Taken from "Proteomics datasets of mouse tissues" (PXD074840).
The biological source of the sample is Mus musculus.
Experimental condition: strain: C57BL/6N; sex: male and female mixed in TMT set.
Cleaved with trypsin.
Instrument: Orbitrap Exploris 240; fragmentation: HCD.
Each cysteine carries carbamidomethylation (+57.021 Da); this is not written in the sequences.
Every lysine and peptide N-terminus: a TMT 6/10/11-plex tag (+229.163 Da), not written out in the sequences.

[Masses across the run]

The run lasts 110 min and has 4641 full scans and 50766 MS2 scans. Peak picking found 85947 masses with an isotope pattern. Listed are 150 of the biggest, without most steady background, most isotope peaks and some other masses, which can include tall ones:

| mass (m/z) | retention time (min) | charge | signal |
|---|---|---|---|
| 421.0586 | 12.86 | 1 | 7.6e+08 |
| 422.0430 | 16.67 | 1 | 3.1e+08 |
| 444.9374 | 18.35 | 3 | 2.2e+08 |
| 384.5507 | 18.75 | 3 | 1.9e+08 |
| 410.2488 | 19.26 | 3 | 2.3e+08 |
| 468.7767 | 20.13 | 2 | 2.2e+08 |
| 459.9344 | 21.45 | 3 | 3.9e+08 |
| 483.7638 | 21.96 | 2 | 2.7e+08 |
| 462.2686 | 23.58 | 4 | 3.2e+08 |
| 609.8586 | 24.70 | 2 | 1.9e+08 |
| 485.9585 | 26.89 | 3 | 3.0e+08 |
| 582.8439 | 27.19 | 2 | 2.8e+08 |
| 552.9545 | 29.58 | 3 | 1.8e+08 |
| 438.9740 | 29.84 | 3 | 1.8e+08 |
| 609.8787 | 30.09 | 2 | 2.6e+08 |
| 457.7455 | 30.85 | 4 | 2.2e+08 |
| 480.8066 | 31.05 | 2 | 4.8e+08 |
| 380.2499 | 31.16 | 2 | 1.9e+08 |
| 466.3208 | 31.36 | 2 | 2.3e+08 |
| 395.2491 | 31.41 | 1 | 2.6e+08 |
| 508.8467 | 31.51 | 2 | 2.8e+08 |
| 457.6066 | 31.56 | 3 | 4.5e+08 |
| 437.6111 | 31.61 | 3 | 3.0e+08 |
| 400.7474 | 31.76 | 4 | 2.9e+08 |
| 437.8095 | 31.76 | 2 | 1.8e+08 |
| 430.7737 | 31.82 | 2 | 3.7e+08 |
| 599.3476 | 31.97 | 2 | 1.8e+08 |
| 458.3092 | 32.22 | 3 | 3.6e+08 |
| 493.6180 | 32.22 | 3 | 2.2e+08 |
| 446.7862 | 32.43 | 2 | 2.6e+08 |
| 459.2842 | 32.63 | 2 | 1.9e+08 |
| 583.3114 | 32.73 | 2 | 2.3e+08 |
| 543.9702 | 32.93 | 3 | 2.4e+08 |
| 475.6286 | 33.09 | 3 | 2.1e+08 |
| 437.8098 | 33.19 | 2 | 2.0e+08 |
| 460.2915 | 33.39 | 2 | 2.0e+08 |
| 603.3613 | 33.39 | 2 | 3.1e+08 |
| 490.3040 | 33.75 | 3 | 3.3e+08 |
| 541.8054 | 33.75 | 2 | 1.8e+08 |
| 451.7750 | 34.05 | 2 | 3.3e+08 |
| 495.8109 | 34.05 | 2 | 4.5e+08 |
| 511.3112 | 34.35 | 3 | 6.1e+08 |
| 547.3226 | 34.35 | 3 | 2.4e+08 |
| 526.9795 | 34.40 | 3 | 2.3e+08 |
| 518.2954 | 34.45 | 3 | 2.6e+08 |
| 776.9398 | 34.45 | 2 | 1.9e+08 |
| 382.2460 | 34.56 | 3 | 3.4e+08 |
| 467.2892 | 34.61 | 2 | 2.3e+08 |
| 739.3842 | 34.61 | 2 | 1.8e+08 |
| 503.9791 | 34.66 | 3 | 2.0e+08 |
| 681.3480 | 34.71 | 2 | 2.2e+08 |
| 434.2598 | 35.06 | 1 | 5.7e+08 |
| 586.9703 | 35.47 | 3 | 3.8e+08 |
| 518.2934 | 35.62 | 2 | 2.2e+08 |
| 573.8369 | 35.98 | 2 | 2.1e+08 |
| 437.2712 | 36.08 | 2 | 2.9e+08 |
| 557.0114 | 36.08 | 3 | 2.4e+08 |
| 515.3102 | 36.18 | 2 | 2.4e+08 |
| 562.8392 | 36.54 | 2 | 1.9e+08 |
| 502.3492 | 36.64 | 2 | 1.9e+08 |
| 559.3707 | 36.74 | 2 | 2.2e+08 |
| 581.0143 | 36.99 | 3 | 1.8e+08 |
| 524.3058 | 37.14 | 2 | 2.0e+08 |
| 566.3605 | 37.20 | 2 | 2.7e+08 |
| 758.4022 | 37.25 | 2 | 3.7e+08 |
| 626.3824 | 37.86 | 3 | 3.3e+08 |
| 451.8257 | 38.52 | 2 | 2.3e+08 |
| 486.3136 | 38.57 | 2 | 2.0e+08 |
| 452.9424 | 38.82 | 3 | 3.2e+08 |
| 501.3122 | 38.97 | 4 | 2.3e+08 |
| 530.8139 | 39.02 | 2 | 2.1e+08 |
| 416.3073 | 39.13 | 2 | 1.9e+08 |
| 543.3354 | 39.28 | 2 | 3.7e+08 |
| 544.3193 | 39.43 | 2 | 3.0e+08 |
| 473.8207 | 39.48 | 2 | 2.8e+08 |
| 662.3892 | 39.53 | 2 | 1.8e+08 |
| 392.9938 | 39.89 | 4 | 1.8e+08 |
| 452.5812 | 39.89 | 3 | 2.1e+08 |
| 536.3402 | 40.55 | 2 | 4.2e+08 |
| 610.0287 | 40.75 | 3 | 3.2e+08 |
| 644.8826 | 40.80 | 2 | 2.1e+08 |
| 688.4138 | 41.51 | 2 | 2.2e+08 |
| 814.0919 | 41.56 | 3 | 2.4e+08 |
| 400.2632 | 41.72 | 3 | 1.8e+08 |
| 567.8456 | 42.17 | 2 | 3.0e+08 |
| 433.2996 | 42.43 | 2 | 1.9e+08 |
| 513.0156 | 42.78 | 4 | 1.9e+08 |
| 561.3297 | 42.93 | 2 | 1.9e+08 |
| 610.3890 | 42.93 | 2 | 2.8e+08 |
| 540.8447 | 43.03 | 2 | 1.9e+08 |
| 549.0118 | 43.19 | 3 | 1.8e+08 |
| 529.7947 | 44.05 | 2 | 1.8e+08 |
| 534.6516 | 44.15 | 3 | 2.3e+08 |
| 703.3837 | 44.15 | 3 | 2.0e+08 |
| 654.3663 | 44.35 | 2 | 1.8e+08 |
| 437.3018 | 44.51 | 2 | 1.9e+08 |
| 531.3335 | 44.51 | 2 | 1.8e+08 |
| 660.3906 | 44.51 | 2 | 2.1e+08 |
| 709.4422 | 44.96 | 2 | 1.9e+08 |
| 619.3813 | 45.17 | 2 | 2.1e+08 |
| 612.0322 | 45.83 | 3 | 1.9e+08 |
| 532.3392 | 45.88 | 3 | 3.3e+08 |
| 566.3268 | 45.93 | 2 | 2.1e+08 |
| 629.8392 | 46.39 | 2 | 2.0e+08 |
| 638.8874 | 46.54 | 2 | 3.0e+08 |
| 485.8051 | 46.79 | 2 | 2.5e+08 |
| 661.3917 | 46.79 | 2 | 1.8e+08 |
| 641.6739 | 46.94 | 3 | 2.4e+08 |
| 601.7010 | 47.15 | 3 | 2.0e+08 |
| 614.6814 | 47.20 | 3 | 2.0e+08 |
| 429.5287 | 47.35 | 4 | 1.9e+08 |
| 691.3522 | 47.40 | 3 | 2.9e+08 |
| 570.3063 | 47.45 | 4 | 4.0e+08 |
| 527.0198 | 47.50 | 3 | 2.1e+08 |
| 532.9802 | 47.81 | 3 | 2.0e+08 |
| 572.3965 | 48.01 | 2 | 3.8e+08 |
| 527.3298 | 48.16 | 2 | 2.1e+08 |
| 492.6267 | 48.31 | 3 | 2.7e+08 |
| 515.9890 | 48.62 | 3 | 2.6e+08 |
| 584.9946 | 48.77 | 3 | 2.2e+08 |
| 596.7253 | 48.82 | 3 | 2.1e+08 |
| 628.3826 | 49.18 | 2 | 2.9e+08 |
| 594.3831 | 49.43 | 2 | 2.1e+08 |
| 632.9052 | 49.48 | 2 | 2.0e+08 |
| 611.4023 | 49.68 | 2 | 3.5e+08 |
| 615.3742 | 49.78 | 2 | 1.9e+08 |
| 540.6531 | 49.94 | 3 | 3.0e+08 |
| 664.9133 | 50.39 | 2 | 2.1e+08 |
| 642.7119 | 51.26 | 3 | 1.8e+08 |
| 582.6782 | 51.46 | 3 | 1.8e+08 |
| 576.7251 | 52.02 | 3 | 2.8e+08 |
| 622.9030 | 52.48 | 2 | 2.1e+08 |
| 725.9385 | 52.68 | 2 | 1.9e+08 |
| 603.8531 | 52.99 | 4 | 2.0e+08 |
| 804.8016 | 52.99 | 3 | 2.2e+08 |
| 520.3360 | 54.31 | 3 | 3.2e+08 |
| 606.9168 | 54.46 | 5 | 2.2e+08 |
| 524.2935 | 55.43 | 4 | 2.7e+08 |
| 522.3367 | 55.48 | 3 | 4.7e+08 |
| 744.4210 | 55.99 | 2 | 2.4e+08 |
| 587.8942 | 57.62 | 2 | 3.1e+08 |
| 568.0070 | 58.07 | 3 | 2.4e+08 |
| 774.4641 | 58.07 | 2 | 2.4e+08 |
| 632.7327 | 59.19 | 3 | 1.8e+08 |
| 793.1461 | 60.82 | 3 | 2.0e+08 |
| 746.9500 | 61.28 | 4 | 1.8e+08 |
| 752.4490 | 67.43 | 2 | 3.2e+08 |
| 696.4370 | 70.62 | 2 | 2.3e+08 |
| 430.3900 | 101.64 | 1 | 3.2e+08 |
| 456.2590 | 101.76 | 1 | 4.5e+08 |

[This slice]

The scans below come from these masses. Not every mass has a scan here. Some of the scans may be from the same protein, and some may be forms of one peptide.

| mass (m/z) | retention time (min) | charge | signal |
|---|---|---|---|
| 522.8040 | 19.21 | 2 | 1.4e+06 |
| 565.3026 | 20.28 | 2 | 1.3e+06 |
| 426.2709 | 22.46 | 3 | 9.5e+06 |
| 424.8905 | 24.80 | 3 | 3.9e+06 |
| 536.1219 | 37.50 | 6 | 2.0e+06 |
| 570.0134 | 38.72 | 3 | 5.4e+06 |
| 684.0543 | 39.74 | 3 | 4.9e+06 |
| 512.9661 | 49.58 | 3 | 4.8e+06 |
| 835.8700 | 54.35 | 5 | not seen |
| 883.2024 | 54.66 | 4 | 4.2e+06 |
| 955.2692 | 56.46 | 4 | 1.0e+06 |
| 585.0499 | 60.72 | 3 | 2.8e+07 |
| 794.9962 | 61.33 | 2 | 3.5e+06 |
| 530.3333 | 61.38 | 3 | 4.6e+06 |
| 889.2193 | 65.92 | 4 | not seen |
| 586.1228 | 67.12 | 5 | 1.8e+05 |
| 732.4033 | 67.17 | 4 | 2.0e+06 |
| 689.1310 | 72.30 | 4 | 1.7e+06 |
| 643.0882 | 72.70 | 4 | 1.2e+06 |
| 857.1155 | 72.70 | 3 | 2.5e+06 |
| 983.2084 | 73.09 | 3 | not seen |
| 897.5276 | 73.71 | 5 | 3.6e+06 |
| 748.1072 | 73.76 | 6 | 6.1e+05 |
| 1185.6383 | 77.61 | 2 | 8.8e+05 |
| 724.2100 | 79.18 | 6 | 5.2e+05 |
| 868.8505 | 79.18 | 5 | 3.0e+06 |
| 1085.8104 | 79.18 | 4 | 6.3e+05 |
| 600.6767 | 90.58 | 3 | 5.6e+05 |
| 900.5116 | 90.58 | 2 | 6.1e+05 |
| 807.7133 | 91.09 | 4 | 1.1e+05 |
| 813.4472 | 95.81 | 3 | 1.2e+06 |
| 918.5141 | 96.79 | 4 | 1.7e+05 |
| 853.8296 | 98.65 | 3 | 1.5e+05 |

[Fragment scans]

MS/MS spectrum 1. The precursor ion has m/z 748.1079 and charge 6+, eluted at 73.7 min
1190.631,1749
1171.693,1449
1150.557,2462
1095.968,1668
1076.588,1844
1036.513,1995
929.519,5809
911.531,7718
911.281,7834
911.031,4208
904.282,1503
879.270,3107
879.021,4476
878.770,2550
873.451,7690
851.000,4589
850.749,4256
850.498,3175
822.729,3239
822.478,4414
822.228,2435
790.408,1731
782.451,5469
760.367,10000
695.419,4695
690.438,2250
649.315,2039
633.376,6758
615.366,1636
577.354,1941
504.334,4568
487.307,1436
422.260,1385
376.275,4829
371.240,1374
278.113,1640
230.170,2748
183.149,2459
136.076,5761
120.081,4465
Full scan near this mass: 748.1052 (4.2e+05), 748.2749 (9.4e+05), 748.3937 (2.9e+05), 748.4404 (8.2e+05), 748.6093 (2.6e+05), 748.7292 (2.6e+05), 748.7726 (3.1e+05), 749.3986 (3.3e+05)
Fragment matches: 376.28: y(1)+ +K; 504.33: y(2)+ +Q; 633.38: y(3)+ +E; 422.26: y(5)++ +PI; 577.35: b(3)+ +YIA; 690.44: b(4)+ +I; 1095.97: b(23)+++; 487.31: y(2)-NH3+; 615.37: y(3)-H2O+; 136.08: immonium Y; 230.17: whole tag
ID: YIAIVSTTVETKEPEKEIRPALELLEPIEQK (0.60)

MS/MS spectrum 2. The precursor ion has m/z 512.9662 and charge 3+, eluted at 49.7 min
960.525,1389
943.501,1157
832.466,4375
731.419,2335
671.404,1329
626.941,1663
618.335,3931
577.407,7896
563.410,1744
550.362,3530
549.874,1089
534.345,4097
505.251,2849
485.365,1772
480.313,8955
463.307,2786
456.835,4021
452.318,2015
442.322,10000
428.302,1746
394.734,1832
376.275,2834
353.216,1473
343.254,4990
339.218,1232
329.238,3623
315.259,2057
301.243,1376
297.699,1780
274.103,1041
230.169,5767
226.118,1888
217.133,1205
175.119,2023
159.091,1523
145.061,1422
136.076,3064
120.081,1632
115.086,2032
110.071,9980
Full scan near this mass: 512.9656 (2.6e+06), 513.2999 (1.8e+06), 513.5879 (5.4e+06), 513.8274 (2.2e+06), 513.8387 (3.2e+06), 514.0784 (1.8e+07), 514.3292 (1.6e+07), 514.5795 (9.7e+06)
Fragment matches: 175.12: y(1)+ +R; 505.25: y(4)+ +SGW; 618.34: y(5)+ +I; 731.42: y(6)+ +I; 832.47: y(7)+ +T; 960.53: y(8)+ +Q; 343.25: b(1)+ +I; 480.31: b(2)+ +H; 353.22: b(4)++ +PQ; 943.50: y(8)-NH3+; 394.73: b(5)-H2O++; 315.26: a(1)+; 452.32: a(2)+; 145.06: internal SG; 226.12: internal PQ; 110.07: immonium H; 159.09: immonium W; 230.17: whole tag
ID: IHPQTIISGWR (0.99)

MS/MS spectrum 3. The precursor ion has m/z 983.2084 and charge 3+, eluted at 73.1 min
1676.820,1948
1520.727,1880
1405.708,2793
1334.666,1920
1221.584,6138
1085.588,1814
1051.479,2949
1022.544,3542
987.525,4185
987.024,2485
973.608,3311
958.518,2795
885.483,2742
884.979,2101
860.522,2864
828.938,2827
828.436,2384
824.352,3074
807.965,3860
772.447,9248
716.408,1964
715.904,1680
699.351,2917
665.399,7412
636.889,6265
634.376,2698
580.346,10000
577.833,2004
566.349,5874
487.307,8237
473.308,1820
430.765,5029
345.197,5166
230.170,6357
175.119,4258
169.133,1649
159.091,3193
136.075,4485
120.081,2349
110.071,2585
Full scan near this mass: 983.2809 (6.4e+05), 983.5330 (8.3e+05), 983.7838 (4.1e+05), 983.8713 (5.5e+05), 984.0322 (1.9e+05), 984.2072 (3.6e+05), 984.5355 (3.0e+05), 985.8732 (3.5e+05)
Fragment matches: 175.12: y(1)+ +R; 577.83: b(6)++; 634.38: b(7)++ +L; 715.90: b(8)++ +Y; 120.08: immonium F; 136.08: immonium Y; 230.17: whole tag; 716.41: b(8)++ M+1
ID: YGKSPYLYPLYGLGELPQGFAR (0.60)

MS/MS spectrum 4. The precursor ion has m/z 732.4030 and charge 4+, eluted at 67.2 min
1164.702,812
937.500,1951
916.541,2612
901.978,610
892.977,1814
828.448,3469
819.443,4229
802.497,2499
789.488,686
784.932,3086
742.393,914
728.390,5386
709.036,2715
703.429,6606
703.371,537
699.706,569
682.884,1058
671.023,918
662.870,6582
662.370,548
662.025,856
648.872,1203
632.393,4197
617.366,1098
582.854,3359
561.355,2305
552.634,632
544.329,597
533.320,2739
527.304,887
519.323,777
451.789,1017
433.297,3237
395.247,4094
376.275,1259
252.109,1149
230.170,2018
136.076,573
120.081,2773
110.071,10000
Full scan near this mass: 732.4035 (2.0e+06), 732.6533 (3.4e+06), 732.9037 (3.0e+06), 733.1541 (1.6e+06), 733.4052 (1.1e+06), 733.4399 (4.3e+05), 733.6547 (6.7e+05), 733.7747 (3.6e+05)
Fragment matches: 376.28: y(1)+ +K; 433.30: y(2)+ +G; 561.36: y(3)+ +Q; 632.39: y(4)+ +A; 703.43: y(5)+ +A; 802.50: y(6)+ +V; 916.54: y(7)+ +N; 527.30: y(8)++ +H; 789.49: b(3)+ +KSD; 395.25: b(3)++; 451.79: b(4)++ +I; 533.32: b(5)++ +Y; 1164.70: b(6)+ +V; 582.85: b(6)++; 662.87: b(7)++ +C; 728.39: b(8)++ +M; 784.93: b(9)++ +I; 828.45: b(10)++ +S; 901.98: b(11)++ +F; 937.50: b(12)++ +A; 671.02: b(13)+++ +H; 709.04: b(14)+++ +N; 544.33: y(3)-NH3+; 819.44: b(10)-H2O++; 892.98: b(11)-H2O++; 252.11: internal HN; 110.07: immonium H; 120.08: immonium F; 136.08: immonium Y; 230.17: whole tag
ID: KSDIYVCMISFAHNVAAQGK (0.99)

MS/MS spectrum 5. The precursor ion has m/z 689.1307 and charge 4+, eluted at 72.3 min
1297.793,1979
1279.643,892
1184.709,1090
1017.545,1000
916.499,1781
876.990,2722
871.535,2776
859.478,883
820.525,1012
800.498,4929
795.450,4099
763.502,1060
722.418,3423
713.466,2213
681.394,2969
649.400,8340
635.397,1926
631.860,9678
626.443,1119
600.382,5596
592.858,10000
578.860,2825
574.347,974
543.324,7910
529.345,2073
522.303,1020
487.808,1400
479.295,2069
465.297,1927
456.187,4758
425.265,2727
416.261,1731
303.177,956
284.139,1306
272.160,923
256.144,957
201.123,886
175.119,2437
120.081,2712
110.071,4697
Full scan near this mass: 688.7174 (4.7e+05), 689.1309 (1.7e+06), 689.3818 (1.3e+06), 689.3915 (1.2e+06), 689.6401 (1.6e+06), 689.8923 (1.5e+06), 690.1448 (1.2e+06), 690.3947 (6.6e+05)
Fragment matches: 175.12: y(1)+ +R; 522.30: y(4)+ +ALY; 722.42: y(6)+ +SL; 859.48: y(7)+ +H; 916.50: y(8)+ +G; 1017.55: y(9)+ +T; 1279.64: y(11)+ +DF; 425.27: b(3)++ +KFD; 574.35: b(6)++ +LGQ; 631.86: b(7)++ +D; 681.39: b(8)++ +V; 795.45: b(10)++ +ID; 416.26: b(3)-H2O++; 272.16: internal SLA; 110.07: immonium H; 120.08: immonium F
ID: KFDLGQDVIDFTGHSLALYR (0.99)

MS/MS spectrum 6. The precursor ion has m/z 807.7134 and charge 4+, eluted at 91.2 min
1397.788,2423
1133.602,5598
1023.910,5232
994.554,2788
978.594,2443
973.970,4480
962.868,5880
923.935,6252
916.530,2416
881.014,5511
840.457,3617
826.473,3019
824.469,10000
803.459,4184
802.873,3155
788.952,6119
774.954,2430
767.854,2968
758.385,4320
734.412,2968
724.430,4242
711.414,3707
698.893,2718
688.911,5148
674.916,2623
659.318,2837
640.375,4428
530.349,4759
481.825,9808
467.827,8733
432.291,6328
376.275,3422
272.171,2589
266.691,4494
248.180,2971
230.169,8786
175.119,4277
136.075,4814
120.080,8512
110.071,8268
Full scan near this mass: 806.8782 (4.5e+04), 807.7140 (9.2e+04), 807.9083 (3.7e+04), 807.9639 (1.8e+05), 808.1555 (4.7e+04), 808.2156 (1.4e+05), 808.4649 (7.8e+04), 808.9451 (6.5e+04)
Fragment matches: 175.12: y(1)+ +R; 266.69: y(2)++ +K; 978.59: y(6)+; 698.89: y(10)++; 734.41: y(11)++ +A; 826.47: y(13)++ +AL; 1133.60: y(19)++; 432.29: b(3)++ +IYK; 481.83: b(4)++ +V; 530.35: b(5)++ +P; 688.91: b(8)++ +STE; 724.43: b(9)++ +A; 788.95: b(10)++ +E; 824.47: b(11)++ +A; 881.01: b(12)++ +L; 916.53: b(13)++ +A; 994.55: b(15)-H2O++; 803.46: parent-NH3++++; 120.08: immonium F; 136.08: immonium Y; 230.17: whole tag
ID: IYKVPSTEAEALASSLMGLFEKR (0.99)

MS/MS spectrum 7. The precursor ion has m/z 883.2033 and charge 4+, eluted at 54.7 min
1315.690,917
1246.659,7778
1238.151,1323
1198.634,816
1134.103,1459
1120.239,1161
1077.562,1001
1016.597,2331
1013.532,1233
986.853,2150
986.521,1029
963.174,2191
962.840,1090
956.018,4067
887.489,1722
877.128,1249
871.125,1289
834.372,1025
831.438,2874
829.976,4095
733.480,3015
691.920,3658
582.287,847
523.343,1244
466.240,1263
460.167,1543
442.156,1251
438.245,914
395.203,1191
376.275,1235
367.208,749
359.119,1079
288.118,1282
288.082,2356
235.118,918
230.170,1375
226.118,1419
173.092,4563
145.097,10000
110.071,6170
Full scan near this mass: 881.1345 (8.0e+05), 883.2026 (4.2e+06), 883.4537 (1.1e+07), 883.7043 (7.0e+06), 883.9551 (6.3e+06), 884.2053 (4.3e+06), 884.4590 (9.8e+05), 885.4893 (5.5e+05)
Fragment matches: nothing assigned
ID: no peptide assigned

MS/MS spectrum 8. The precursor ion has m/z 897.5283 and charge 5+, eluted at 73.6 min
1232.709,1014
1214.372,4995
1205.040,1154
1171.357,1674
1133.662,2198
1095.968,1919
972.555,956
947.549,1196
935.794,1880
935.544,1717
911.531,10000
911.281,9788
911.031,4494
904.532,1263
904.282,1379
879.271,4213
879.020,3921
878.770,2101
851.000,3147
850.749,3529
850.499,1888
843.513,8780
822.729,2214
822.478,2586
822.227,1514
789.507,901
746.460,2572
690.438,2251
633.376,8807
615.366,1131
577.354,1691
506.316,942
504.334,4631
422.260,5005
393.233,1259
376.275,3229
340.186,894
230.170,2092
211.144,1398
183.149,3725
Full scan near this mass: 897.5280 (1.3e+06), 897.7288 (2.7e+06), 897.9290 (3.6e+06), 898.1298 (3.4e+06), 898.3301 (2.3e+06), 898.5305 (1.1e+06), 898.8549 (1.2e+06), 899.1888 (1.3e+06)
Fragment matches: 376.28: y(1)+ +K; 504.33: y(2)+ +Q; 633.38: y(3)+ +E; 746.46: y(4)+ +I; 843.51: y(5)+ +P; 422.26: y(5)++; 972.56: y(6)+ +E; 393.23: b(1)+ +Y; 506.32: b(2)+ +I; 577.35: b(3)+ +A; 690.44: b(4)+ +I; 789.51: b(5)+ +V; 947.55: b(13)++; 1095.97: b(23)+++; 1133.66: b(24)+++ +L; 1171.36: b(25)+++ +L; 1214.37: b(26)+++ +E; 615.37: y(3)-H2O+; 183.15: internal PI-CO; 211.14: internal PI; 340.19: internal LEP; 230.17: whole tag
ID: YIAIVSTTVETKEPEKEIRPALELLEPIEQK (0.90)

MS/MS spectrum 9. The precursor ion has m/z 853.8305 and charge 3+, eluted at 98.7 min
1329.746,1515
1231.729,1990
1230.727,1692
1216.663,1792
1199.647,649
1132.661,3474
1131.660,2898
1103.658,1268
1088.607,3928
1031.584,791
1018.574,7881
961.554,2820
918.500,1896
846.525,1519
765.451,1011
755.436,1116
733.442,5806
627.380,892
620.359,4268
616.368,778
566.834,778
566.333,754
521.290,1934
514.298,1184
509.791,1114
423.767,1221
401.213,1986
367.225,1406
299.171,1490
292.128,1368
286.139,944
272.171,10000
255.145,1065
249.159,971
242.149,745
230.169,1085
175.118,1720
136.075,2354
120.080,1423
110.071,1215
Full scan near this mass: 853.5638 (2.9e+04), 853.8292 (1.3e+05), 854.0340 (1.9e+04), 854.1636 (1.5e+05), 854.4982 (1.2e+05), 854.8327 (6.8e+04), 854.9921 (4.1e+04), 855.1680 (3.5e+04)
Fragment matches: 175.12: y(1)+ +R; 272.17: y(2)+ +P; 401.21: y(3)+ +E; 514.30: y(4)+ +L; 627.38: y(5)+ +L; 755.44: y(6)+ +Q; 918.50: y(7)+ +Y; 1031.58: y(8)+ +L; 1088.61: y(9)+ +G; 1216.66: y(10)+ +Q; 1329.75: y(11)+ +L; 521.29: b(2)+ +YQ; 620.36: b(3)+ +V; 733.44: b(4)+ +L; 846.53: b(5)+ +L; 961.55: b(6)+ +D; 1018.57: b(7)+ +G; 1131.66: b(8)+ +L; 1230.73: b(9)+ +V; 255.15: y(2)-NH3+; 1199.65: y(10)-NH3+; 1103.66: a(8)+; 242.15: internal LQ; 286.14: internal LDG; 292.13: internal YQ; 299.17: internal LQG; 136.08: immonium Y; 230.17: whole tag; 1132.66: b(8)+ M+1; 1231.73: b(9)+ M+1
ID: YQVLLDGLVLQGLYQLLEPR (0.99)

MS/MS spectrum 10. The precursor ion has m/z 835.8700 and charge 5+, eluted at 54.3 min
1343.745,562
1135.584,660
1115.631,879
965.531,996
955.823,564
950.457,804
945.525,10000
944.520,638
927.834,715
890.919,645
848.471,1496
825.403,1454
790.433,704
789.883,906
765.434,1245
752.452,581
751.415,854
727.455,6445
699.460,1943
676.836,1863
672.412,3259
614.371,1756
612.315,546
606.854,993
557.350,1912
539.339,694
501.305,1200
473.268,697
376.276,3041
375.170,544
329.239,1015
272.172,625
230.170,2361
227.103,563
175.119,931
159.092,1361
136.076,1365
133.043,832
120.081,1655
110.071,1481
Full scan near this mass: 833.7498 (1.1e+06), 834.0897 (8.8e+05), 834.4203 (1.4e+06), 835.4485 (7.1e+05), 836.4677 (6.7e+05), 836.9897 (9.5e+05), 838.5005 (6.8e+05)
Fragment matches: 376.28: y(1)+ +K; 1115.63: y(7)+; 606.85: y(8)++ +P; 329.24: b(1)+ +V; 110.07: immonium H; 133.04: immonium C(cam); 230.17: whole tag
ID: VICILSHPIKNTNDANSCQIIIPQNQVNRK (0.60)

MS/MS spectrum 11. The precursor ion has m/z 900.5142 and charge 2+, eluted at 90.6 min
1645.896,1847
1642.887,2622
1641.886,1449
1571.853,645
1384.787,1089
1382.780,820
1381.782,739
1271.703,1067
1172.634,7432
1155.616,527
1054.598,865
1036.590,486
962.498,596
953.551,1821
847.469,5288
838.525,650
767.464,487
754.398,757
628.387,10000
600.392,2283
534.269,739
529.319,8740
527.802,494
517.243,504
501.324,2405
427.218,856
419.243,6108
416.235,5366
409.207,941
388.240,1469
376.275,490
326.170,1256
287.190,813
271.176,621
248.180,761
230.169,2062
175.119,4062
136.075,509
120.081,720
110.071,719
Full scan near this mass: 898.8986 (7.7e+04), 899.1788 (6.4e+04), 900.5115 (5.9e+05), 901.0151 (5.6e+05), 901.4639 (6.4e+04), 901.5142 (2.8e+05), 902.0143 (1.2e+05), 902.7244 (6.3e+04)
Fragment matches: 175.12: y(1)+ +R; 419.24: y(3)+ +ML; 534.27: y(4)+ +D; 847.47: y(7)+ +TVL; 962.50: y(8)+ +D; 1172.63: y(10)+ +PL; 1271.70: y(11)+ +V; 1384.79: y(12)+ +L; 287.19: b(1)+ +G; 416.24: b(2)+ +E; 529.32: b(3)+ +L; 628.39: b(4)+ +V; 838.53: b(6)+ +PL; 953.55: b(7)+ +D; 1054.60: b(8)+ +T; 1381.78: b(11)+ +VLD; 271.18: y(2)-NH3+; 517.24: y(4)-NH3+; 1155.62: y(10)-NH3+; 1036.59: b(8)-H2O+; 388.24: a(2)+; 501.32: a(3)+; 600.39: a(4)+; 326.17: internal PLD; 427.22: internal PLDT; 230.17: whole tag; 1382.78: b(11)+ M+1
ID: GELVPLDTVLDMLR (0.99)

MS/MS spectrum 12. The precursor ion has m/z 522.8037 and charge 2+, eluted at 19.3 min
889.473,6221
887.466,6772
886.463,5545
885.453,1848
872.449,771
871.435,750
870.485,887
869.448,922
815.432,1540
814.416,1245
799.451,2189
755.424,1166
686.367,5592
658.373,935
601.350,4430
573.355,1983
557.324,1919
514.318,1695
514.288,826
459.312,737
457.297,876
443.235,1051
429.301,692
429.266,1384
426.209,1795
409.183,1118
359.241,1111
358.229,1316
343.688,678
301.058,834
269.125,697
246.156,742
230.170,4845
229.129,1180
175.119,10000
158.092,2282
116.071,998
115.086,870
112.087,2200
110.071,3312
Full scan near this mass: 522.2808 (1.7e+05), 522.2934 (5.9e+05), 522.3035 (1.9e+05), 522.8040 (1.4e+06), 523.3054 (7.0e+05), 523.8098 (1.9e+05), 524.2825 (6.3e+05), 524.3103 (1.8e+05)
Fragment matches: 175.12: y(1)+ +R; 246.16: y(2)+ +A; 359.24: y(3)+ +L; 358.23: b(1)+ +Q; 429.27: b(2)+ +A; 557.32: b(3)+ +Q; 686.37: b(4)+ +E; 799.45: b(5)+ +L; 870.49: b(6)+ +A; 158.09: y(1)-NH3+; 229.13: y(2)-NH3+; 658.37: a(4)+; 514.29: parent-NH3++; 112.09: immonium R-NH3; 230.17: whole tag
ID: QAQELAR (0.95)

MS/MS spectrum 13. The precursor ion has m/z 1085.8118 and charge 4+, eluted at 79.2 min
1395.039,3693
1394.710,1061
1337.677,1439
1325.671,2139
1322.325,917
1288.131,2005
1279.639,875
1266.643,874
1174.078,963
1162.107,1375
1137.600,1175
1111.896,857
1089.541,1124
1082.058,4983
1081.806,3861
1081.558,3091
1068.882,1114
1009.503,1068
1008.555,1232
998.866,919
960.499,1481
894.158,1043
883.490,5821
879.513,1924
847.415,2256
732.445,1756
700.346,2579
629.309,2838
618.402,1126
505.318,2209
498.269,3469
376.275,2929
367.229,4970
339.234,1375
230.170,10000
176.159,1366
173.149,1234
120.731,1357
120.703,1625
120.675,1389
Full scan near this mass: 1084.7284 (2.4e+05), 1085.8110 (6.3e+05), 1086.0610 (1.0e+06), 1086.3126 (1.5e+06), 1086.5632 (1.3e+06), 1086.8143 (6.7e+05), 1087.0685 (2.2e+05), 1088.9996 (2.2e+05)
Fragment matches: 376.28: y(1)+ +K; 505.32: y(2)+ +E; 618.40: y(3)+ +I; 732.45: y(4)+ +N; 879.51: y(5)+ +F; 1008.56: y(6)+ +E; 1137.60: y(7)+ +E; 1266.64: y(8)+ +E; 1337.68: y(9)+ +A; 883.49: y(11)++ +AK; 1162.11: y(16)++; 894.16: y(17)+++ +K; 998.87: y(20)+++ +ANE; 367.23: b(1)+ +H; 498.27: b(2)+ +M; 629.31: b(3)+ +M; 700.35: b(4)+ +A; 847.42: b(5)+ +F; 960.50: b(6)+ +I; 1089.54: b(7)+ +E; 1174.08: b(16)++; 1288.13: b(18)++ +ID; 1322.33: b(28)+++; 339.23: a(1)+; 1081.56: parent-NH3++++; 230.17: whole tag; 1081.81: parent-NH3++++ M+1; 1082.06: parent-NH3++++ M+2
ID: HMMAFIEQEANEKAEEIDAKAEEEFNIEK (0.99)

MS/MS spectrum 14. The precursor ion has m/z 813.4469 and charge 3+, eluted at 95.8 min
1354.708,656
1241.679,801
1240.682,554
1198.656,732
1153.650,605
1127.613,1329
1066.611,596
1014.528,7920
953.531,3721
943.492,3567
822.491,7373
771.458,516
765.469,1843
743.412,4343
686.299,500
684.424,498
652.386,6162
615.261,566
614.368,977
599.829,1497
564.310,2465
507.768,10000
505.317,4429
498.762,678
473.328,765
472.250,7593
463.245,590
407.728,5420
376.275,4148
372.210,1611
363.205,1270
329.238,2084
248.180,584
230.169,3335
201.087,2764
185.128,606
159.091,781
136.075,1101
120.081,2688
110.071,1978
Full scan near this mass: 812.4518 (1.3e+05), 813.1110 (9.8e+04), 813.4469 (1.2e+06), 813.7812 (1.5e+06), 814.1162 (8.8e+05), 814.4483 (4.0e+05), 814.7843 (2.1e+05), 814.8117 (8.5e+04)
Fragment matches: 376.28: y(1)+ +K; 505.32: y(2)+ +E; 652.39: y(3)+ +F; 765.47: y(4)+ +L; 822.49: y(5)+ +G; 953.53: y(6)+ +M; 1066.61: y(7)+ +L; 1153.65: y(8)+ +S; 1240.68: y(9)+ +S; 329.24: b(1)+ +V; 614.37: b(4)+ +PST; 743.41: b(5)+ +E; 943.49: b(7)+ +AE; 1014.53: b(8)+ +A; 1127.61: b(9)+ +L; 1198.66: b(10)+ +A; 1354.71: b(12)-H2O+; 185.13: internal AL; 201.09: internal EA; 615.26: internal PSTEAE; 120.08: immonium F; 230.17: whole tag; 1241.68: y(9)+ M+1
ID: VPSTEAEALASSLMGLFEK (0.99)

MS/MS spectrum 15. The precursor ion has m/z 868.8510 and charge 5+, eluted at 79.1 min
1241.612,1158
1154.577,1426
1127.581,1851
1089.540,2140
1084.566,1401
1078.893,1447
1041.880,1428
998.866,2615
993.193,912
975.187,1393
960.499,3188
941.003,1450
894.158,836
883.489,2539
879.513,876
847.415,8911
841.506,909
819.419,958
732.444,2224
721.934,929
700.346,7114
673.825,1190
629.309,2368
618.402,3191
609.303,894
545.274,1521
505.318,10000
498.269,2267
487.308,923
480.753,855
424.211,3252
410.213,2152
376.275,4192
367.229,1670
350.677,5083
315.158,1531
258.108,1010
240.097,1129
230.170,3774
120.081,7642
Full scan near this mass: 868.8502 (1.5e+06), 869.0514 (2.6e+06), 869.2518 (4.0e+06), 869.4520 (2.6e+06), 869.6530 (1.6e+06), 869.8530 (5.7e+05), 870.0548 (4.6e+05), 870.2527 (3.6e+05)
Same neutral mass as scan 13, in a different charge state and at about the same time. Shared peaks include scan 13's y(1)+, y(2)+, y(3)+, y(4)+, y(5)+, y(11)++, y(17)+++ and y(20)+++.
Fragment matches: 376.28: y(1)+ +K; 505.32: y(2)+ +E; 618.40: y(3)+ +I; 732.44: y(4)+ +N; 879.51: y(5)+ +F; 883.49: y(11)++; 941.00: y(12)++ +D; 894.16: y(17)+++; 975.19: y(19)+++ +NE; 998.87: y(20)+++ +A; 1041.88: y(21)+++ +E; 1084.57: y(22)+++ +Q; 1127.58: y(23)+++ +E; 367.23: b(1)+ +H; 498.27: b(2)+ +M; 629.31: b(3)+ +M; 315.16: b(3)++; 700.35: b(4)+ +A; 350.68: b(4)++; 847.42: b(5)+ +F; 424.21: b(5)++; 960.50: b(6)+ +I; 480.75: b(6)++; 1089.54: b(7)+ +E; 545.27: b(7)++; 609.30: b(8)++ +Q; 673.83: b(9)++ +E; 1154.58: b(24)+++; 1241.61: b(26)+++ +FN; 487.31: y(2)-H2O+; 819.42: a(5)+; 240.10: internal EQ-H2O; 258.11: internal EQ; 120.08: immonium F; 230.17: whole tag
ID: HMMAFIEQEANEKAEEIDAKAEEEFNIEK (0.99)

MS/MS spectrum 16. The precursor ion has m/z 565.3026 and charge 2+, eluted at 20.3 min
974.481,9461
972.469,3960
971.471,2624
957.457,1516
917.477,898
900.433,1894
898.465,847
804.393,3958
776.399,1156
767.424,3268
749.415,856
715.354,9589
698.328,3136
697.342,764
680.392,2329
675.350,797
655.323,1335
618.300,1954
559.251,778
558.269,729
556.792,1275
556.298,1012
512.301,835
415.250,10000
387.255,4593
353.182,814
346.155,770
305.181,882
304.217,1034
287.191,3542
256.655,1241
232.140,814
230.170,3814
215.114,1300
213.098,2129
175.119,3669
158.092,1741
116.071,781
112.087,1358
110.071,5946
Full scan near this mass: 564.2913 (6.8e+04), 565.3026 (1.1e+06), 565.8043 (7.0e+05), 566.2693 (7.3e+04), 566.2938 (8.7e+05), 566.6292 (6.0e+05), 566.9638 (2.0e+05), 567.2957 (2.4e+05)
Fragment matches: 175.12: y(1)+ +R; 232.14: y(2)+ +G; 618.30: y(6)+; 715.35: y(7)+ +P; 287.19: b(1)+ +G; 415.25: b(2)+ +Q; 512.30: b(3)+ +P; 680.39: b(5)+ +PA; 767.42: b(6)+ +S; 898.47: b(7)+ +M; 158.09: y(1)-NH3+; 215.11: y(2)-NH3+; 346.16: y(3)-NH3+; 697.34: y(7)-H2O+; 698.33: y(7)-NH3+; 749.42: b(6)-H2O+; 387.26: a(2)+; 556.30: parent-H2O++; 556.79: parent-NH3++; 353.18: internal PPAS; 112.09: immonium R-NH3; 230.17: whole tag
ID: GQPPASMGR (0.99)

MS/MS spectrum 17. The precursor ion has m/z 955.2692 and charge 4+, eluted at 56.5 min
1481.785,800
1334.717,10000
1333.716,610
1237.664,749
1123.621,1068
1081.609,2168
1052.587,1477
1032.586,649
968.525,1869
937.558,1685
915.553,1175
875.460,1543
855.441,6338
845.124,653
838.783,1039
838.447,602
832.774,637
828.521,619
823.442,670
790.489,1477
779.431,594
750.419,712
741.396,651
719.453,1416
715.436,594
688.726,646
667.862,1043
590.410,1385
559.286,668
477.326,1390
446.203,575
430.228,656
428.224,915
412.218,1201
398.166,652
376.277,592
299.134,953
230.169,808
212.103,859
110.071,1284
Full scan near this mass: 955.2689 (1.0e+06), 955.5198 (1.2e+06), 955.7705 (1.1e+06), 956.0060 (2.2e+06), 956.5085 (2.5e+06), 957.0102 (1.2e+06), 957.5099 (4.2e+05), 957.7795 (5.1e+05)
Fragment matches: 855.44: y(7)+; 428.22: y(7)++; 968.53: y(8)+ +I; 1081.61: y(9)+ +I; 715.44: b(4)+; 828.52: b(5)+ +L; 915.55: b(6)+ +S; 1032.59: b(14)++; 688.73: b(14)+++; 750.42: b(16)+++ +AN; 779.43: b(17)+++ +S; 832.77: b(18)+++ +C; 875.46: b(19)+++ +Q; 110.07: immonium H; 230.17: whole tag
ID: VICILSHPIKNTNDANSCQIIIPQNQVNR (0.90)

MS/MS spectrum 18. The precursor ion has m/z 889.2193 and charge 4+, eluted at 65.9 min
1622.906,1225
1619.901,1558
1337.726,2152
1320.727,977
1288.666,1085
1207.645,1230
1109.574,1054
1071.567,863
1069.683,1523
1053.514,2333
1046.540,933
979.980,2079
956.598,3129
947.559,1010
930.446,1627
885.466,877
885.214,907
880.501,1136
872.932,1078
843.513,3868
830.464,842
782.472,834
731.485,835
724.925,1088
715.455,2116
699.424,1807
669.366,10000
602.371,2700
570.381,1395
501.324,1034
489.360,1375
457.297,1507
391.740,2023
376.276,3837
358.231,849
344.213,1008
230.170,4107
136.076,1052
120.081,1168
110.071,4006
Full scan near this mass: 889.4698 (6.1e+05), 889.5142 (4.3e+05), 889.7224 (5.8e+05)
Fragment matches: 376.28: y(1)+ +K; 782.47: y(4)+ +SYR; 391.74: y(4)++; 1337.73: y(9)+; 669.37: y(9)++; 872.93: y(12)++ +EYD; 930.45: y(13)++ +D; 979.98: y(14)++ +V; 1053.51: y(15)++ +F; 501.32: b(3)+ +SAL; 602.37: b(4)+ +T; 715.46: b(5)+ +I; 843.51: b(6)+ +Q; 956.60: b(7)+ +L; 1069.68: b(8)+ +I; 724.93: b(11)++ +QNH; 110.07: immonium H; 120.08: immonium F; 136.08: immonium Y; 230.17: whole tag
ID: SALTIQLIQNHFVDEYDPTIEDSYRK (0.99)

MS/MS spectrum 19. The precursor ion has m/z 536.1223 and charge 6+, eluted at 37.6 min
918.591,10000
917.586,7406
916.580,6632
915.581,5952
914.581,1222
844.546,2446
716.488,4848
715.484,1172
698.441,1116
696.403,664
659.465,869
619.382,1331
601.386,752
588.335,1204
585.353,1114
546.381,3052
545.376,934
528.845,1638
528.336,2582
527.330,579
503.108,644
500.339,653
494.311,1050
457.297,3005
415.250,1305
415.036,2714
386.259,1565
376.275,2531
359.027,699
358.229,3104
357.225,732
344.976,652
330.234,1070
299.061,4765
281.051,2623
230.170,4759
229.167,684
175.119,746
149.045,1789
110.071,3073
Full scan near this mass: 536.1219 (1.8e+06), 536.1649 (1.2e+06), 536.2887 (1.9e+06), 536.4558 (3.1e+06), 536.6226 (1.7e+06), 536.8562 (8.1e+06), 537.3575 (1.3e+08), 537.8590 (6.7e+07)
Fragment matches: 175.12: y(1)+ +R; 494.31: y(7)++; 619.38: y(9)++ +HI; 386.26: b(2)+ +GV; 457.30: b(3)+ +A; 110.07: immonium H; 230.17: whole tag
ID: GVAM[Oxidation]NPVEHPFGGGNHQHIGKPSTIR (0.55)

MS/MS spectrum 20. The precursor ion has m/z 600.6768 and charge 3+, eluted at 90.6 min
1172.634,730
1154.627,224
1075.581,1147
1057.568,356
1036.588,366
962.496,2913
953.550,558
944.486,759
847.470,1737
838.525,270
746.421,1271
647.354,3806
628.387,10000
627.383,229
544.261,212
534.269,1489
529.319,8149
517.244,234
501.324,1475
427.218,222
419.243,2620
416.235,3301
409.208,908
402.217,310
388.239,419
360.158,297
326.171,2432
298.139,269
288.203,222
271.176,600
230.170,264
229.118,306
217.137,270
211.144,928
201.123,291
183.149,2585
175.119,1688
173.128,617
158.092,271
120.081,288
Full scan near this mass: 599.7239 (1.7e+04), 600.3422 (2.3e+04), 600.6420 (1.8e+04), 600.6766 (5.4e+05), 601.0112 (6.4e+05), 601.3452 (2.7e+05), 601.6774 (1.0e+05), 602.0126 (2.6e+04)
The same neutral mass as scan 11, at another charge and at about the same time. Shared peaks include scan 11's b(6)+, b(7)+, y(1)+, y(3)+, y(4)+, y(7)+, y(8)+ and y(10)+.
Fragment matches: 175.12: y(1)+ +R; 288.20: y(2)+ +L; 419.24: y(3)+ +M; 534.27: y(4)+ +D; 647.35: y(5)+ +L; 746.42: y(6)+ +V; 847.47: y(7)+ +T; 962.50: y(8)+ +D; 1075.58: y(9)+ +L; 1172.63: y(10)+ +P; 416.24: b(2)+ +GE; 529.32: b(3)+ +L; 628.39: b(4)+ +V; 838.53: b(6)+ +PL; 953.55: b(7)+ +D; 158.09: y(1)-NH3+; 271.18: y(2)-NH3+; 402.22: y(3)-NH3+; 517.24: y(4)-NH3+; 944.49: y(8)-H2O+; 1057.57: y(9)-H2O+; 1154.63: y(10)-H2O+; 1036.59: b(8)-H2O+; 388.24: a(2)+; 501.32: a(3)+; 173.13: internal TV-CO; 183.15: internal PL-CO; 201.12: internal TV; 211.14: internal PL; 229.12: internal LD; 326.17: internal PLD; 360.16: internal LDM; 427.22: internal PLDT; 230.17: whole tag
ID: GELVPLDTVLDMLR (0.99)

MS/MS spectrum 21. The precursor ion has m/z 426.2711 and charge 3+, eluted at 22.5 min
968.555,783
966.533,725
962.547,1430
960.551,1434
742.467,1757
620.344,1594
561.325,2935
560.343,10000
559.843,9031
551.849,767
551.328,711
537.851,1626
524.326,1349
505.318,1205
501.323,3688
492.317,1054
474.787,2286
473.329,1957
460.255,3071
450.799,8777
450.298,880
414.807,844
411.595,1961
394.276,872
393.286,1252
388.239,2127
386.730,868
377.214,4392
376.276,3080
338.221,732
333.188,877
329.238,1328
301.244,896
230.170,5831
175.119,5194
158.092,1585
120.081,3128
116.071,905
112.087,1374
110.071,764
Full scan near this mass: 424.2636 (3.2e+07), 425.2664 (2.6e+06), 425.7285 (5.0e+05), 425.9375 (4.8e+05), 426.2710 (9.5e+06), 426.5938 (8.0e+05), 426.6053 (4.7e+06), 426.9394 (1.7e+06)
Fragment matches: 175.12: y(1)+ +R; 377.21: y(3)+ +TT; 474.79: y(6)++ +VKD; 329.24: b(1)+ +V; 393.29: b(3)++ +VK; 450.80: b(4)++ +D; 501.32: b(5)++ +T; 551.85: b(6)++ +T; 158.09: y(1)-NH3+; 492.32: b(5)-H2O++; 301.24: a(1)+; 112.09: immonium R-NH3; 230.17: whole tag
ID: VVKDTTR (0.98)

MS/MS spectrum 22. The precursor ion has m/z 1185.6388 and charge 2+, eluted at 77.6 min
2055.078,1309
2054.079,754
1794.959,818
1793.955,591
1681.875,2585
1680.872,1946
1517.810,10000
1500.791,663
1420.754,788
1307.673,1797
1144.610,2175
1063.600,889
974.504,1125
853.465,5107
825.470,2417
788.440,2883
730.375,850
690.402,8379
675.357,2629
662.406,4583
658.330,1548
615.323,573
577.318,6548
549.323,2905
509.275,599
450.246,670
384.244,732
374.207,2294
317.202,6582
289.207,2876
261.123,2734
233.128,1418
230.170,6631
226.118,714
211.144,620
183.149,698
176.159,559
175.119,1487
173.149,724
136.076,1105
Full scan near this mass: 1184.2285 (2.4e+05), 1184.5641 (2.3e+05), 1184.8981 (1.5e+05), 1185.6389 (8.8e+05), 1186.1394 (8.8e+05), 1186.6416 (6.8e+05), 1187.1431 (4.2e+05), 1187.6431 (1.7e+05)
Fragment matches: 175.12: y(1)+ +R; 450.25: y(4)+ +GFA; 675.36: y(6)+ +PQ; 788.44: y(7)+ +L; 974.50: y(9)+ +GE; 1144.61: y(11)+ +GL; 1307.67: y(12)+ +Y; 1420.75: y(13)+ +L; 1517.81: y(14)+ +P; 1680.87: y(15)+ +Y; 1793.96: y(16)+ +L; 2054.08: y(18)+ +PY; 317.20: b(1)+ +S; 577.32: b(3)+ +PY; 690.40: b(4)+ +L; 853.47: b(5)+ +Y; 1063.60: b(7)+ +PL; 658.33: y(6)-NH3+; 1500.79: y(14)-NH3+; 289.21: a(1)+; 549.32: a(3)+; 662.41: a(4)+; 825.47: a(5)+; 183.15: internal PL-CO; 211.14: internal PL; 226.12: internal PQ; 233.13: internal PY-CO; 261.12: internal PY; 374.21: internal PYL; 136.08: immonium Y; 230.17: whole tag; 1681.88: y(15)+ M+1; 1794.96: y(16)+ M+1; 2055.08: y(18)+ M+1
ID: SPYLYPLYGLGELPQGFAR (0.99)

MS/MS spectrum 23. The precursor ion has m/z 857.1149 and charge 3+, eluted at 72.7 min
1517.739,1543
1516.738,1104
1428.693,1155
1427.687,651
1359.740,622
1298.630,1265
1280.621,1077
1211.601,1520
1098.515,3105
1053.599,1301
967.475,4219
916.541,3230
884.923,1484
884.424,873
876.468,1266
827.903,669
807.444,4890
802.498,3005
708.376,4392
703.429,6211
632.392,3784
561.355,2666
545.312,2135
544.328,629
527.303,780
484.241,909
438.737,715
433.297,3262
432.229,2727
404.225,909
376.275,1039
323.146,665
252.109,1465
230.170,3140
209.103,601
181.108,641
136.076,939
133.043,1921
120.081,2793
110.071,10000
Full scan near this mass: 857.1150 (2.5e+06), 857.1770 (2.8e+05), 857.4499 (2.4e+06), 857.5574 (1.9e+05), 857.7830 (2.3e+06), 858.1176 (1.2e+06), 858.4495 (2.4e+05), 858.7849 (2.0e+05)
Relative to scan 4, this peptide measures about 357.26 Da lighter. The peaks in common include scan 4's y(1)+, y(2)+, y(3)+, y(4)+, y(5)+, y(6)+, y(7)+ and y(8)++. Shifted by that mass: that scan's b(3)+ to 432.23 (b(2)+ here), b(6)+ to 807.44 (b(5)+ here).
Fragment matches: 376.28: y(1)+ +K; 433.30: y(2)+ +G; 561.36: y(3)+ +Q; 632.39: y(4)+ +A; 703.43: y(5)+ +A; 802.50: y(6)+ +V; 916.54: y(7)+ +N; 1053.60: y(8)+ +H; 527.30: y(8)++; 432.23: b(2)+ +SD; 545.31: b(3)+ +I; 708.38: b(4)+ +Y; 807.44: b(5)+ +V; 967.48: b(6)+ +C; 1098.52: b(7)+ +M; 1211.60: b(8)+ +I; 1298.63: b(9)+ +S; 1516.74: b(11)+ +FA; 884.42: b(13)++ +HN; 544.33: y(3)-NH3+; 1280.62: b(9)-H2O+; 1427.69: b(10)-H2O+; 181.11: internal AH-CO; 209.10: internal AH; 252.11: internal HN; 323.15: internal AHN; 110.07: immonium H; 120.08: immonium F; 133.04: immonium C(cam); 136.08: immonium Y; 230.17: whole tag; 884.92: b(13)++ M+1; 1517.74: b(11)+ M+1
ID: SDIYVCMISFAHNVAAQGK (0.99)

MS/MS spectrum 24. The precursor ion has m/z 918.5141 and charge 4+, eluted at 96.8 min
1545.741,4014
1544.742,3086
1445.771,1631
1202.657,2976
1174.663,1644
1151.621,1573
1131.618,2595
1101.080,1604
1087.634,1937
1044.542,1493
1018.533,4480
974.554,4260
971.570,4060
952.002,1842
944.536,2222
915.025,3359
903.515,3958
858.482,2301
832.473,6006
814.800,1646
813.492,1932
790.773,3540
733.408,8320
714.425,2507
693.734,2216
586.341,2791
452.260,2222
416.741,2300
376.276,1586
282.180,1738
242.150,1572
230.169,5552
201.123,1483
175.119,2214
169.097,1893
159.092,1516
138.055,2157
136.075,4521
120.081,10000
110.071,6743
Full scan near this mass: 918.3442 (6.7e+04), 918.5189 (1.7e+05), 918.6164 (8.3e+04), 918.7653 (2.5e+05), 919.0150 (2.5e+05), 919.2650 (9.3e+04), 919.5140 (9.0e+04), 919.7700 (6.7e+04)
Fragment matches: 175.12: y(1)+ +R; 832.47: y(7)+; 416.74: y(7)++; 1018.53: y(9)+ +GE; 1131.62: y(10)+ +L; 1202.66: y(11)+ +A; 1445.77: y(14)+ +SGV; 714.43: b(4)+; 813.49: b(5)+ +V; 944.54: b(6)+ +M; 858.48: b(11)++; 915.03: b(12)++ +L; 971.57: b(13)++ +I; 693.73: b(14)+++ +H; 790.77: b(17)+++ +FSG; 242.15: internal ALG; 110.07: immonium H; 120.08: immonium F; 230.17: whole tag
ID: LIEEVMIGEDKLIHFSGVALGEACTIVLR (0.99)

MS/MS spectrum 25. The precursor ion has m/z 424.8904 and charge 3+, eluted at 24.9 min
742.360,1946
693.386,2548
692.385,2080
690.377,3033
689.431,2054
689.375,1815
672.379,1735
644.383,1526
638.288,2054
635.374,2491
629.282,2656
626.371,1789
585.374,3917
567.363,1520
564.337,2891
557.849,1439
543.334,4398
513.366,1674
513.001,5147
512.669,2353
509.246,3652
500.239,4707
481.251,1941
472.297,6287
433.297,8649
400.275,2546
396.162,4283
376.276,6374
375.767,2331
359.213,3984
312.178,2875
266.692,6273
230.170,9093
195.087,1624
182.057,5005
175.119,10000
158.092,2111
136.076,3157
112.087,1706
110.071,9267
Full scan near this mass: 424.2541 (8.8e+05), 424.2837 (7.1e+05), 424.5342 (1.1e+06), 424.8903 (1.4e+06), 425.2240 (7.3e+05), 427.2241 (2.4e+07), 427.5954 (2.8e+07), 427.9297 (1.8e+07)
Fragment matches: 175.12: y(1)+ +R; 312.18: y(2)+ +H; 500.24: y(4)+ +GM; 629.28: y(5)+ +E; 359.21: b(1)+ +E; 472.30: b(2)+ +L; 543.33: b(3)+ +A; 644.38: b(4)+ +T; 158.09: y(1)-NH3+; 626.37: b(4)-H2O+; 110.07: immonium H; 112.09: immonium R-NH3; 230.17: whole tag
ID: ELATEGMHR (0.99)

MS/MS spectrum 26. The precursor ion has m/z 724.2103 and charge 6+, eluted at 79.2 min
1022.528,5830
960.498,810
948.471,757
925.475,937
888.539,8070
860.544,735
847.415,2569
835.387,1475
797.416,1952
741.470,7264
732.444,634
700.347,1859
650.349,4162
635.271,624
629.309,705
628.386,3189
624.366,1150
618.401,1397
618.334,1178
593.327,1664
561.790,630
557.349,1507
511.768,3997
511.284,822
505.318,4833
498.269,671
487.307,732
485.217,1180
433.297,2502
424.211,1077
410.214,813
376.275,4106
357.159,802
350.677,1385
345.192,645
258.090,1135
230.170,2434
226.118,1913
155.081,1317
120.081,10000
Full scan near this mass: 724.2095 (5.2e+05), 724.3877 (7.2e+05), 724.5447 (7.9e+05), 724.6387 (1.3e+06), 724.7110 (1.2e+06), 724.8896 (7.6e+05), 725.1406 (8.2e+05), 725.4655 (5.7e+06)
The same neutral mass as scan 13, at another charge and at about the same time. Recurring here: that scan's b(3)+, b(4)+, b(5)+, b(6)+, y(1)+, y(2)+, y(3)+ and y(4)+.
Fragment matches: 376.28: y(1)+ +K; 505.32: y(2)+ +E; 618.40: y(3)+ +I; 732.44: y(4)+ +N; 498.27: b(2)+ +HM; 629.31: b(3)+ +M; 700.35: b(4)+ +A; 350.68: b(4)++; 847.42: b(5)+ +F; 424.21: b(5)++; 960.50: b(6)+ +I; 487.31: y(2)-H2O+; 120.08: immonium F; 230.17: whole tag
ID: HMMAFIEQEANEKAEEIDAKAEEEFNIEK (0.90)
Apparently also in the isolation window: VLDALFPCVQGGTTAIPGAFGCGK, charge 4, m/z 724.39; its peaks: 433.30: y(2)+; 557.35: b(3)+; 593.33: y(3)+; 628.39: b(4)+; 650.35: y(4)+; 741.47: b(5)+; 797.42: y(5)+; 888.54: b(6)+; 925.48: y(7)+; 1022.53: y(8)+

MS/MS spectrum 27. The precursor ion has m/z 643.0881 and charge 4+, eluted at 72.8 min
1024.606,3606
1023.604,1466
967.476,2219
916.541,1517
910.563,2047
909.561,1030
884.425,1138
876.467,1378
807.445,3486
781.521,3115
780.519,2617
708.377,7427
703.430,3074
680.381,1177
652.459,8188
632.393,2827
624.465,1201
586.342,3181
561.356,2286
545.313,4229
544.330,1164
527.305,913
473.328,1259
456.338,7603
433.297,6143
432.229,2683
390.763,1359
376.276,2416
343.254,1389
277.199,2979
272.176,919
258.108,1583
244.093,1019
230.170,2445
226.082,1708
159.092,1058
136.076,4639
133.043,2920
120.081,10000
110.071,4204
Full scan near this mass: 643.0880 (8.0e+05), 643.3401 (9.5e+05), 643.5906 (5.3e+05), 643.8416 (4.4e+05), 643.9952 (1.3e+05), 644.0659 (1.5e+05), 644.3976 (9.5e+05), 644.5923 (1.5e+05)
The same neutral mass as scan 23, at another charge and at about the same time. Shared peaks include that scan's b(13)++, y(1)+, y(2)+, y(3)+, y(4)+, y(5)+, y(7)+ and y(8)++.
Fragment matches: 376.28: y(1)+ +K; 433.30: y(2)+ +G; 561.36: y(3)+ +Q; 632.39: y(4)+ +A; 703.43: y(5)+ +A; 916.54: y(7)+ +NV; 527.31: y(8)++ +H; 432.23: b(2)+ +SD; 545.31: b(3)+ +I; 708.38: b(4)+ +Y; 807.45: b(5)+ +V; 967.48: b(6)+ +C; 884.43: b(13)++; 544.33: y(3)-NH3+; 680.38: a(4)+; 110.07: immonium H; 120.08: immonium F; 133.04: immonium C(cam); 136.08: immonium Y; 230.17: whole tag
ID: SDIYVCMISFAHNVAAQGK (0.99)

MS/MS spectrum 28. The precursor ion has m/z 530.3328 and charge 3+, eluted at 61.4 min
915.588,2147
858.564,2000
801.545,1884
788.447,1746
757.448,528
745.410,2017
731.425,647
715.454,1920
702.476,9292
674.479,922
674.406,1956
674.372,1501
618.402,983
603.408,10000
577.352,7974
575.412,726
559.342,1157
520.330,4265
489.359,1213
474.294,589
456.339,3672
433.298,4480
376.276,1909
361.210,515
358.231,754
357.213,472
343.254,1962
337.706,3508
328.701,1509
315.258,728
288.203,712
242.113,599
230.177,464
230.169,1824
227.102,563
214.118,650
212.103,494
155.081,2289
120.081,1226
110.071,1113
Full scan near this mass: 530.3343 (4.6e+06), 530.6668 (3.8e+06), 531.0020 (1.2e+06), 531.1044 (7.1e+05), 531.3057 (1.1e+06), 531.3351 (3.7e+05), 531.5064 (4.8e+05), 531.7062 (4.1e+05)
Fragment matches: 376.28: y(1)+ +K; 433.30: y(2)+ +G; 520.33: y(3)+ +S; 577.35: y(4)+ +G; 674.41: y(5)+ +P; 337.71: y(5)++; 731.43: y(6)+ +G; 788.45: y(7)+ +G; 343.25: b(1)+ +I; 456.34: b(2)+ +I; 603.41: b(3)+ +F; 702.48: b(4)+ +V; 801.55: b(5)+ +V; 858.56: b(6)+ +G; 915.59: b(7)+ +G; 559.34: y(4)-H2O+; 328.70: y(5)-H2O++; 357.21: y(6)-H2O++; 315.26: a(1)+; 575.41: a(3)+; 674.48: a(4)+; 155.08: internal GP; 212.10: internal GGP; 214.12: internal VGG; 242.11: internal PGS; 120.08: immonium F; 230.17: whole tag
ID: IIFVVGGPGSGK (0.99)

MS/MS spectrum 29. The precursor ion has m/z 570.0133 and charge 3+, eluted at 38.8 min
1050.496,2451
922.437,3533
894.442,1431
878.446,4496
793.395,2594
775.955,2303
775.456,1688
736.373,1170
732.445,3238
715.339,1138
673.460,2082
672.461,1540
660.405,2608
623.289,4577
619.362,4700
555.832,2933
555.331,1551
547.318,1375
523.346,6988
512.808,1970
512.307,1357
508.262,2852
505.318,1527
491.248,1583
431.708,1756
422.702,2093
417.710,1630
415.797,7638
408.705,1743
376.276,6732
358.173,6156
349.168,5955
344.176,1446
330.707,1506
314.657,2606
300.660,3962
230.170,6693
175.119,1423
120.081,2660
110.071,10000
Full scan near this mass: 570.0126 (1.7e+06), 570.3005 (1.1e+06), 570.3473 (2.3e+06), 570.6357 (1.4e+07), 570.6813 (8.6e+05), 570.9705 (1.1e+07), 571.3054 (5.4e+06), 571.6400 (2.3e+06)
Fragment matches: 376.28: y(1)+ +K; 415.80: y(3)++ +PK; 878.45: b(6)+; 120.08: immonium F; 230.17: whole tag
ID: TFEGVDPKK (0.90)

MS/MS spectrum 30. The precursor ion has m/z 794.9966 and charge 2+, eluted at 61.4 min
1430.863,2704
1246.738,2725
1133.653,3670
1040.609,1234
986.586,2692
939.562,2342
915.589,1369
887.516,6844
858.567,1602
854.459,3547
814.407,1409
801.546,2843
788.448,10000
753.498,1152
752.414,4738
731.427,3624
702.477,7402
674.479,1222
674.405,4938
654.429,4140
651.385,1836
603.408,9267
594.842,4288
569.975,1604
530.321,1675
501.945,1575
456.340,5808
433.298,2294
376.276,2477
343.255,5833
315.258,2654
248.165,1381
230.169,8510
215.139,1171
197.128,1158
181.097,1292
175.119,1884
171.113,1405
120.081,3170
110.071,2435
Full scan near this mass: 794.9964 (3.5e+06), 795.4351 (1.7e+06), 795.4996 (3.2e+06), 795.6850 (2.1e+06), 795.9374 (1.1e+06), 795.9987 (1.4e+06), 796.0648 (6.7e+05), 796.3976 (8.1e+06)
Same neutral mass as scan 28, at another charge and at about the same time. Shared peaks include that scan's b(5)+, b(6)+, b(7)+, y(1)+, y(2)+, y(5)+, y(6)+ and y(7)+.
Fragment matches: 376.28: y(1)+ +K; 433.30: y(2)+ +G; 674.41: y(5)+ +PGS; 731.43: y(6)+ +G; 788.45: y(7)+ +G; 887.52: y(8)+ +V; 986.59: y(9)+ +V; 1133.65: y(10)+ +F; 1246.74: y(11)+ +I; 343.26: b(1)+ +I; 456.34: b(2)+ +I; 603.41: b(3)+ +F; 702.48: b(4)+ +V; 801.55: b(5)+ +V; 858.57: b(6)+ +G; 915.59: b(7)+ +G; 315.26: a(1)+; 674.48: a(4)+; 120.08: immonium F; 230.17: whole tag
ID: IIFVVGGPGSGK (0.99)
Apparently also in the isolation window: KTFSHELSDFGLESTTGEVPVVAIR, charge 4, m/z 795.19; its peaks: 175.12: y(1)+; 654.43: y(6)+; 753.50: y(7)+; 939.56: y(9)+; 1040.61: y(10)+

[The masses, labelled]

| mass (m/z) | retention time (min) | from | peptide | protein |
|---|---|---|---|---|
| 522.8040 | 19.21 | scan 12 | QAQELAR | Kras (or a close relative) |
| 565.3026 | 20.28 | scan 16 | GQPPASMGR | Gdi2 |
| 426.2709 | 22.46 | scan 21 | VVKDTTR | Atp6v1e1 |
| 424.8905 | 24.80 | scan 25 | ELATEGMHR | Lars1 |
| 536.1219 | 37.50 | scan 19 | GVAM[Oxidation]NPVEHPFGGGNHQHIGKPSTIR (uncertain) | Rpl8, if the peptide is right |
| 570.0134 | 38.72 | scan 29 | TFEGVDPKK | Gdi2 |
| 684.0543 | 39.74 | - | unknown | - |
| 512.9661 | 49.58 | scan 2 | IHPQTIISGWR | Cct2 |
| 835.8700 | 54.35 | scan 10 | VICILSHPIKNTNDANSCQIIIPQNQVNRK (uncertain) | Gdi2, if the peptide is right |
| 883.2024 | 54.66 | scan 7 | unknown | - |
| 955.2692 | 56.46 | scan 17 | VICILSHPIKNTNDANSCQIIIPQNQVNR | Gdi2 |
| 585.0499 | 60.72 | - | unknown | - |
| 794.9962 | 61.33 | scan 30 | IIFVVGGPGSGK | Ak1 |
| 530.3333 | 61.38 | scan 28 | IIFVVGGPGSGK | Ak1 |
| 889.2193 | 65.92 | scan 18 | SALTIQLIQNHFVDEYDPTIEDSYRK | Kras (or a close relative) |
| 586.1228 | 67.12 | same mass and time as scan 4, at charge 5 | KSDIYVCMISFAHNVAAQGK | Gdi2 |
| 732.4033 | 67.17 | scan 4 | KSDIYVCMISFAHNVAAQGK | Gdi2 |
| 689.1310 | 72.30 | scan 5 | KFDLGQDVIDFTGHSLALYR | Gdi2 |
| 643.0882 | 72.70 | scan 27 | SDIYVCMISFAHNVAAQGK | Gdi2 |
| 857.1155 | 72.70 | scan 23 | SDIYVCMISFAHNVAAQGK | Gdi2 |
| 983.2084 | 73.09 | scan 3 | YGKSPYLYPLYGLGELPQGFAR (uncertain) | Gdi2 (or a close relative), if the peptide is right |
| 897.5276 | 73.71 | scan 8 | YIAIVSTTVETKEPEKEIRPALELLEPIEQK | Gdi2 |
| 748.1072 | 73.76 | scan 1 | YIAIVSTTVETKEPEKEIRPALELLEPIEQK (uncertain) | Gdi2, if the peptide is right |
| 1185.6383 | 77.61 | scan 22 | SPYLYPLYGLGELPQGFAR | Gdi2 (or a close relative) |
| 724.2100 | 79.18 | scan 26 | HMMAFIEQEANEKAEEIDAKAEEEFNIEK | Atp6v1e1 (or a close relative) |
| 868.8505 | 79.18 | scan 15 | HMMAFIEQEANEKAEEIDAKAEEEFNIEK | Atp6v1e1 (or a close relative) |
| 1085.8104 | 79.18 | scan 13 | HMMAFIEQEANEKAEEIDAKAEEEFNIEK | Atp6v1e1 (or a close relative) |
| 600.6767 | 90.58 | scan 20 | GELVPLDTVLDMLR | Ak1 |
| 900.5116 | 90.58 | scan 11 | GELVPLDTVLDMLR | Ak1 |
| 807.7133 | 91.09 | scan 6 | IYKVPSTEAEALASSLMGLFEKR | Gdi2 |
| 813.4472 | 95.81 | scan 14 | VPSTEAEALASSLMGLFEK | Gdi2 |
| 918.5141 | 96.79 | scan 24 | LIEEVMIGEDKLIHFSGVALGEACTIVLR | Cct2 |
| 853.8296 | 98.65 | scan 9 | YQVLLDGLVLQGLYQLLEPR | Atp6v1e1 |

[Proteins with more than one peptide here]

- Scans 2 and 24: 2 peptides of T-complex protein 1 subunit beta (Cct2, P80314). These scans cover residues 121-131 and 348-376 of its 535 residues.
- Scans 4, 5, 6, 8, 14, 16, 17, 22, 23, 27 and 29: 10 peptides of Rab GDP dissociation inhibitor beta (Gdi2, Q61598). These scans cover residues 60-68, 116-138, 157-165, 174-193, 222-240 and 300-379 of its 445 residues. 1 of the peptides could also come from a close relative. Scans 1, 3 and 10 may belong here too.
- Scans 9, 13, 15, 21 and 26: 3 peptides of V-type proton ATPase subunit E 1 (Atp6v1e1, P50518). These scans cover residues 14-42 and 105-131 of its 226 residues. 1 of the peptides could also come from a close relative.
- Scans 11, 20, 28 and 30: 2 peptides of Adenylate kinase isoenzyme 1 (Ak1, Q9R0Y5). These scans cover residues 10-21 and 64-77 of its 194 residues.
- Scans 12 and 18: 2 peptides of GTPase KRas (Kras, P32883). These scans cover residues 17-42 and 129-135 of its 189 residues. Each could also come from a close relative.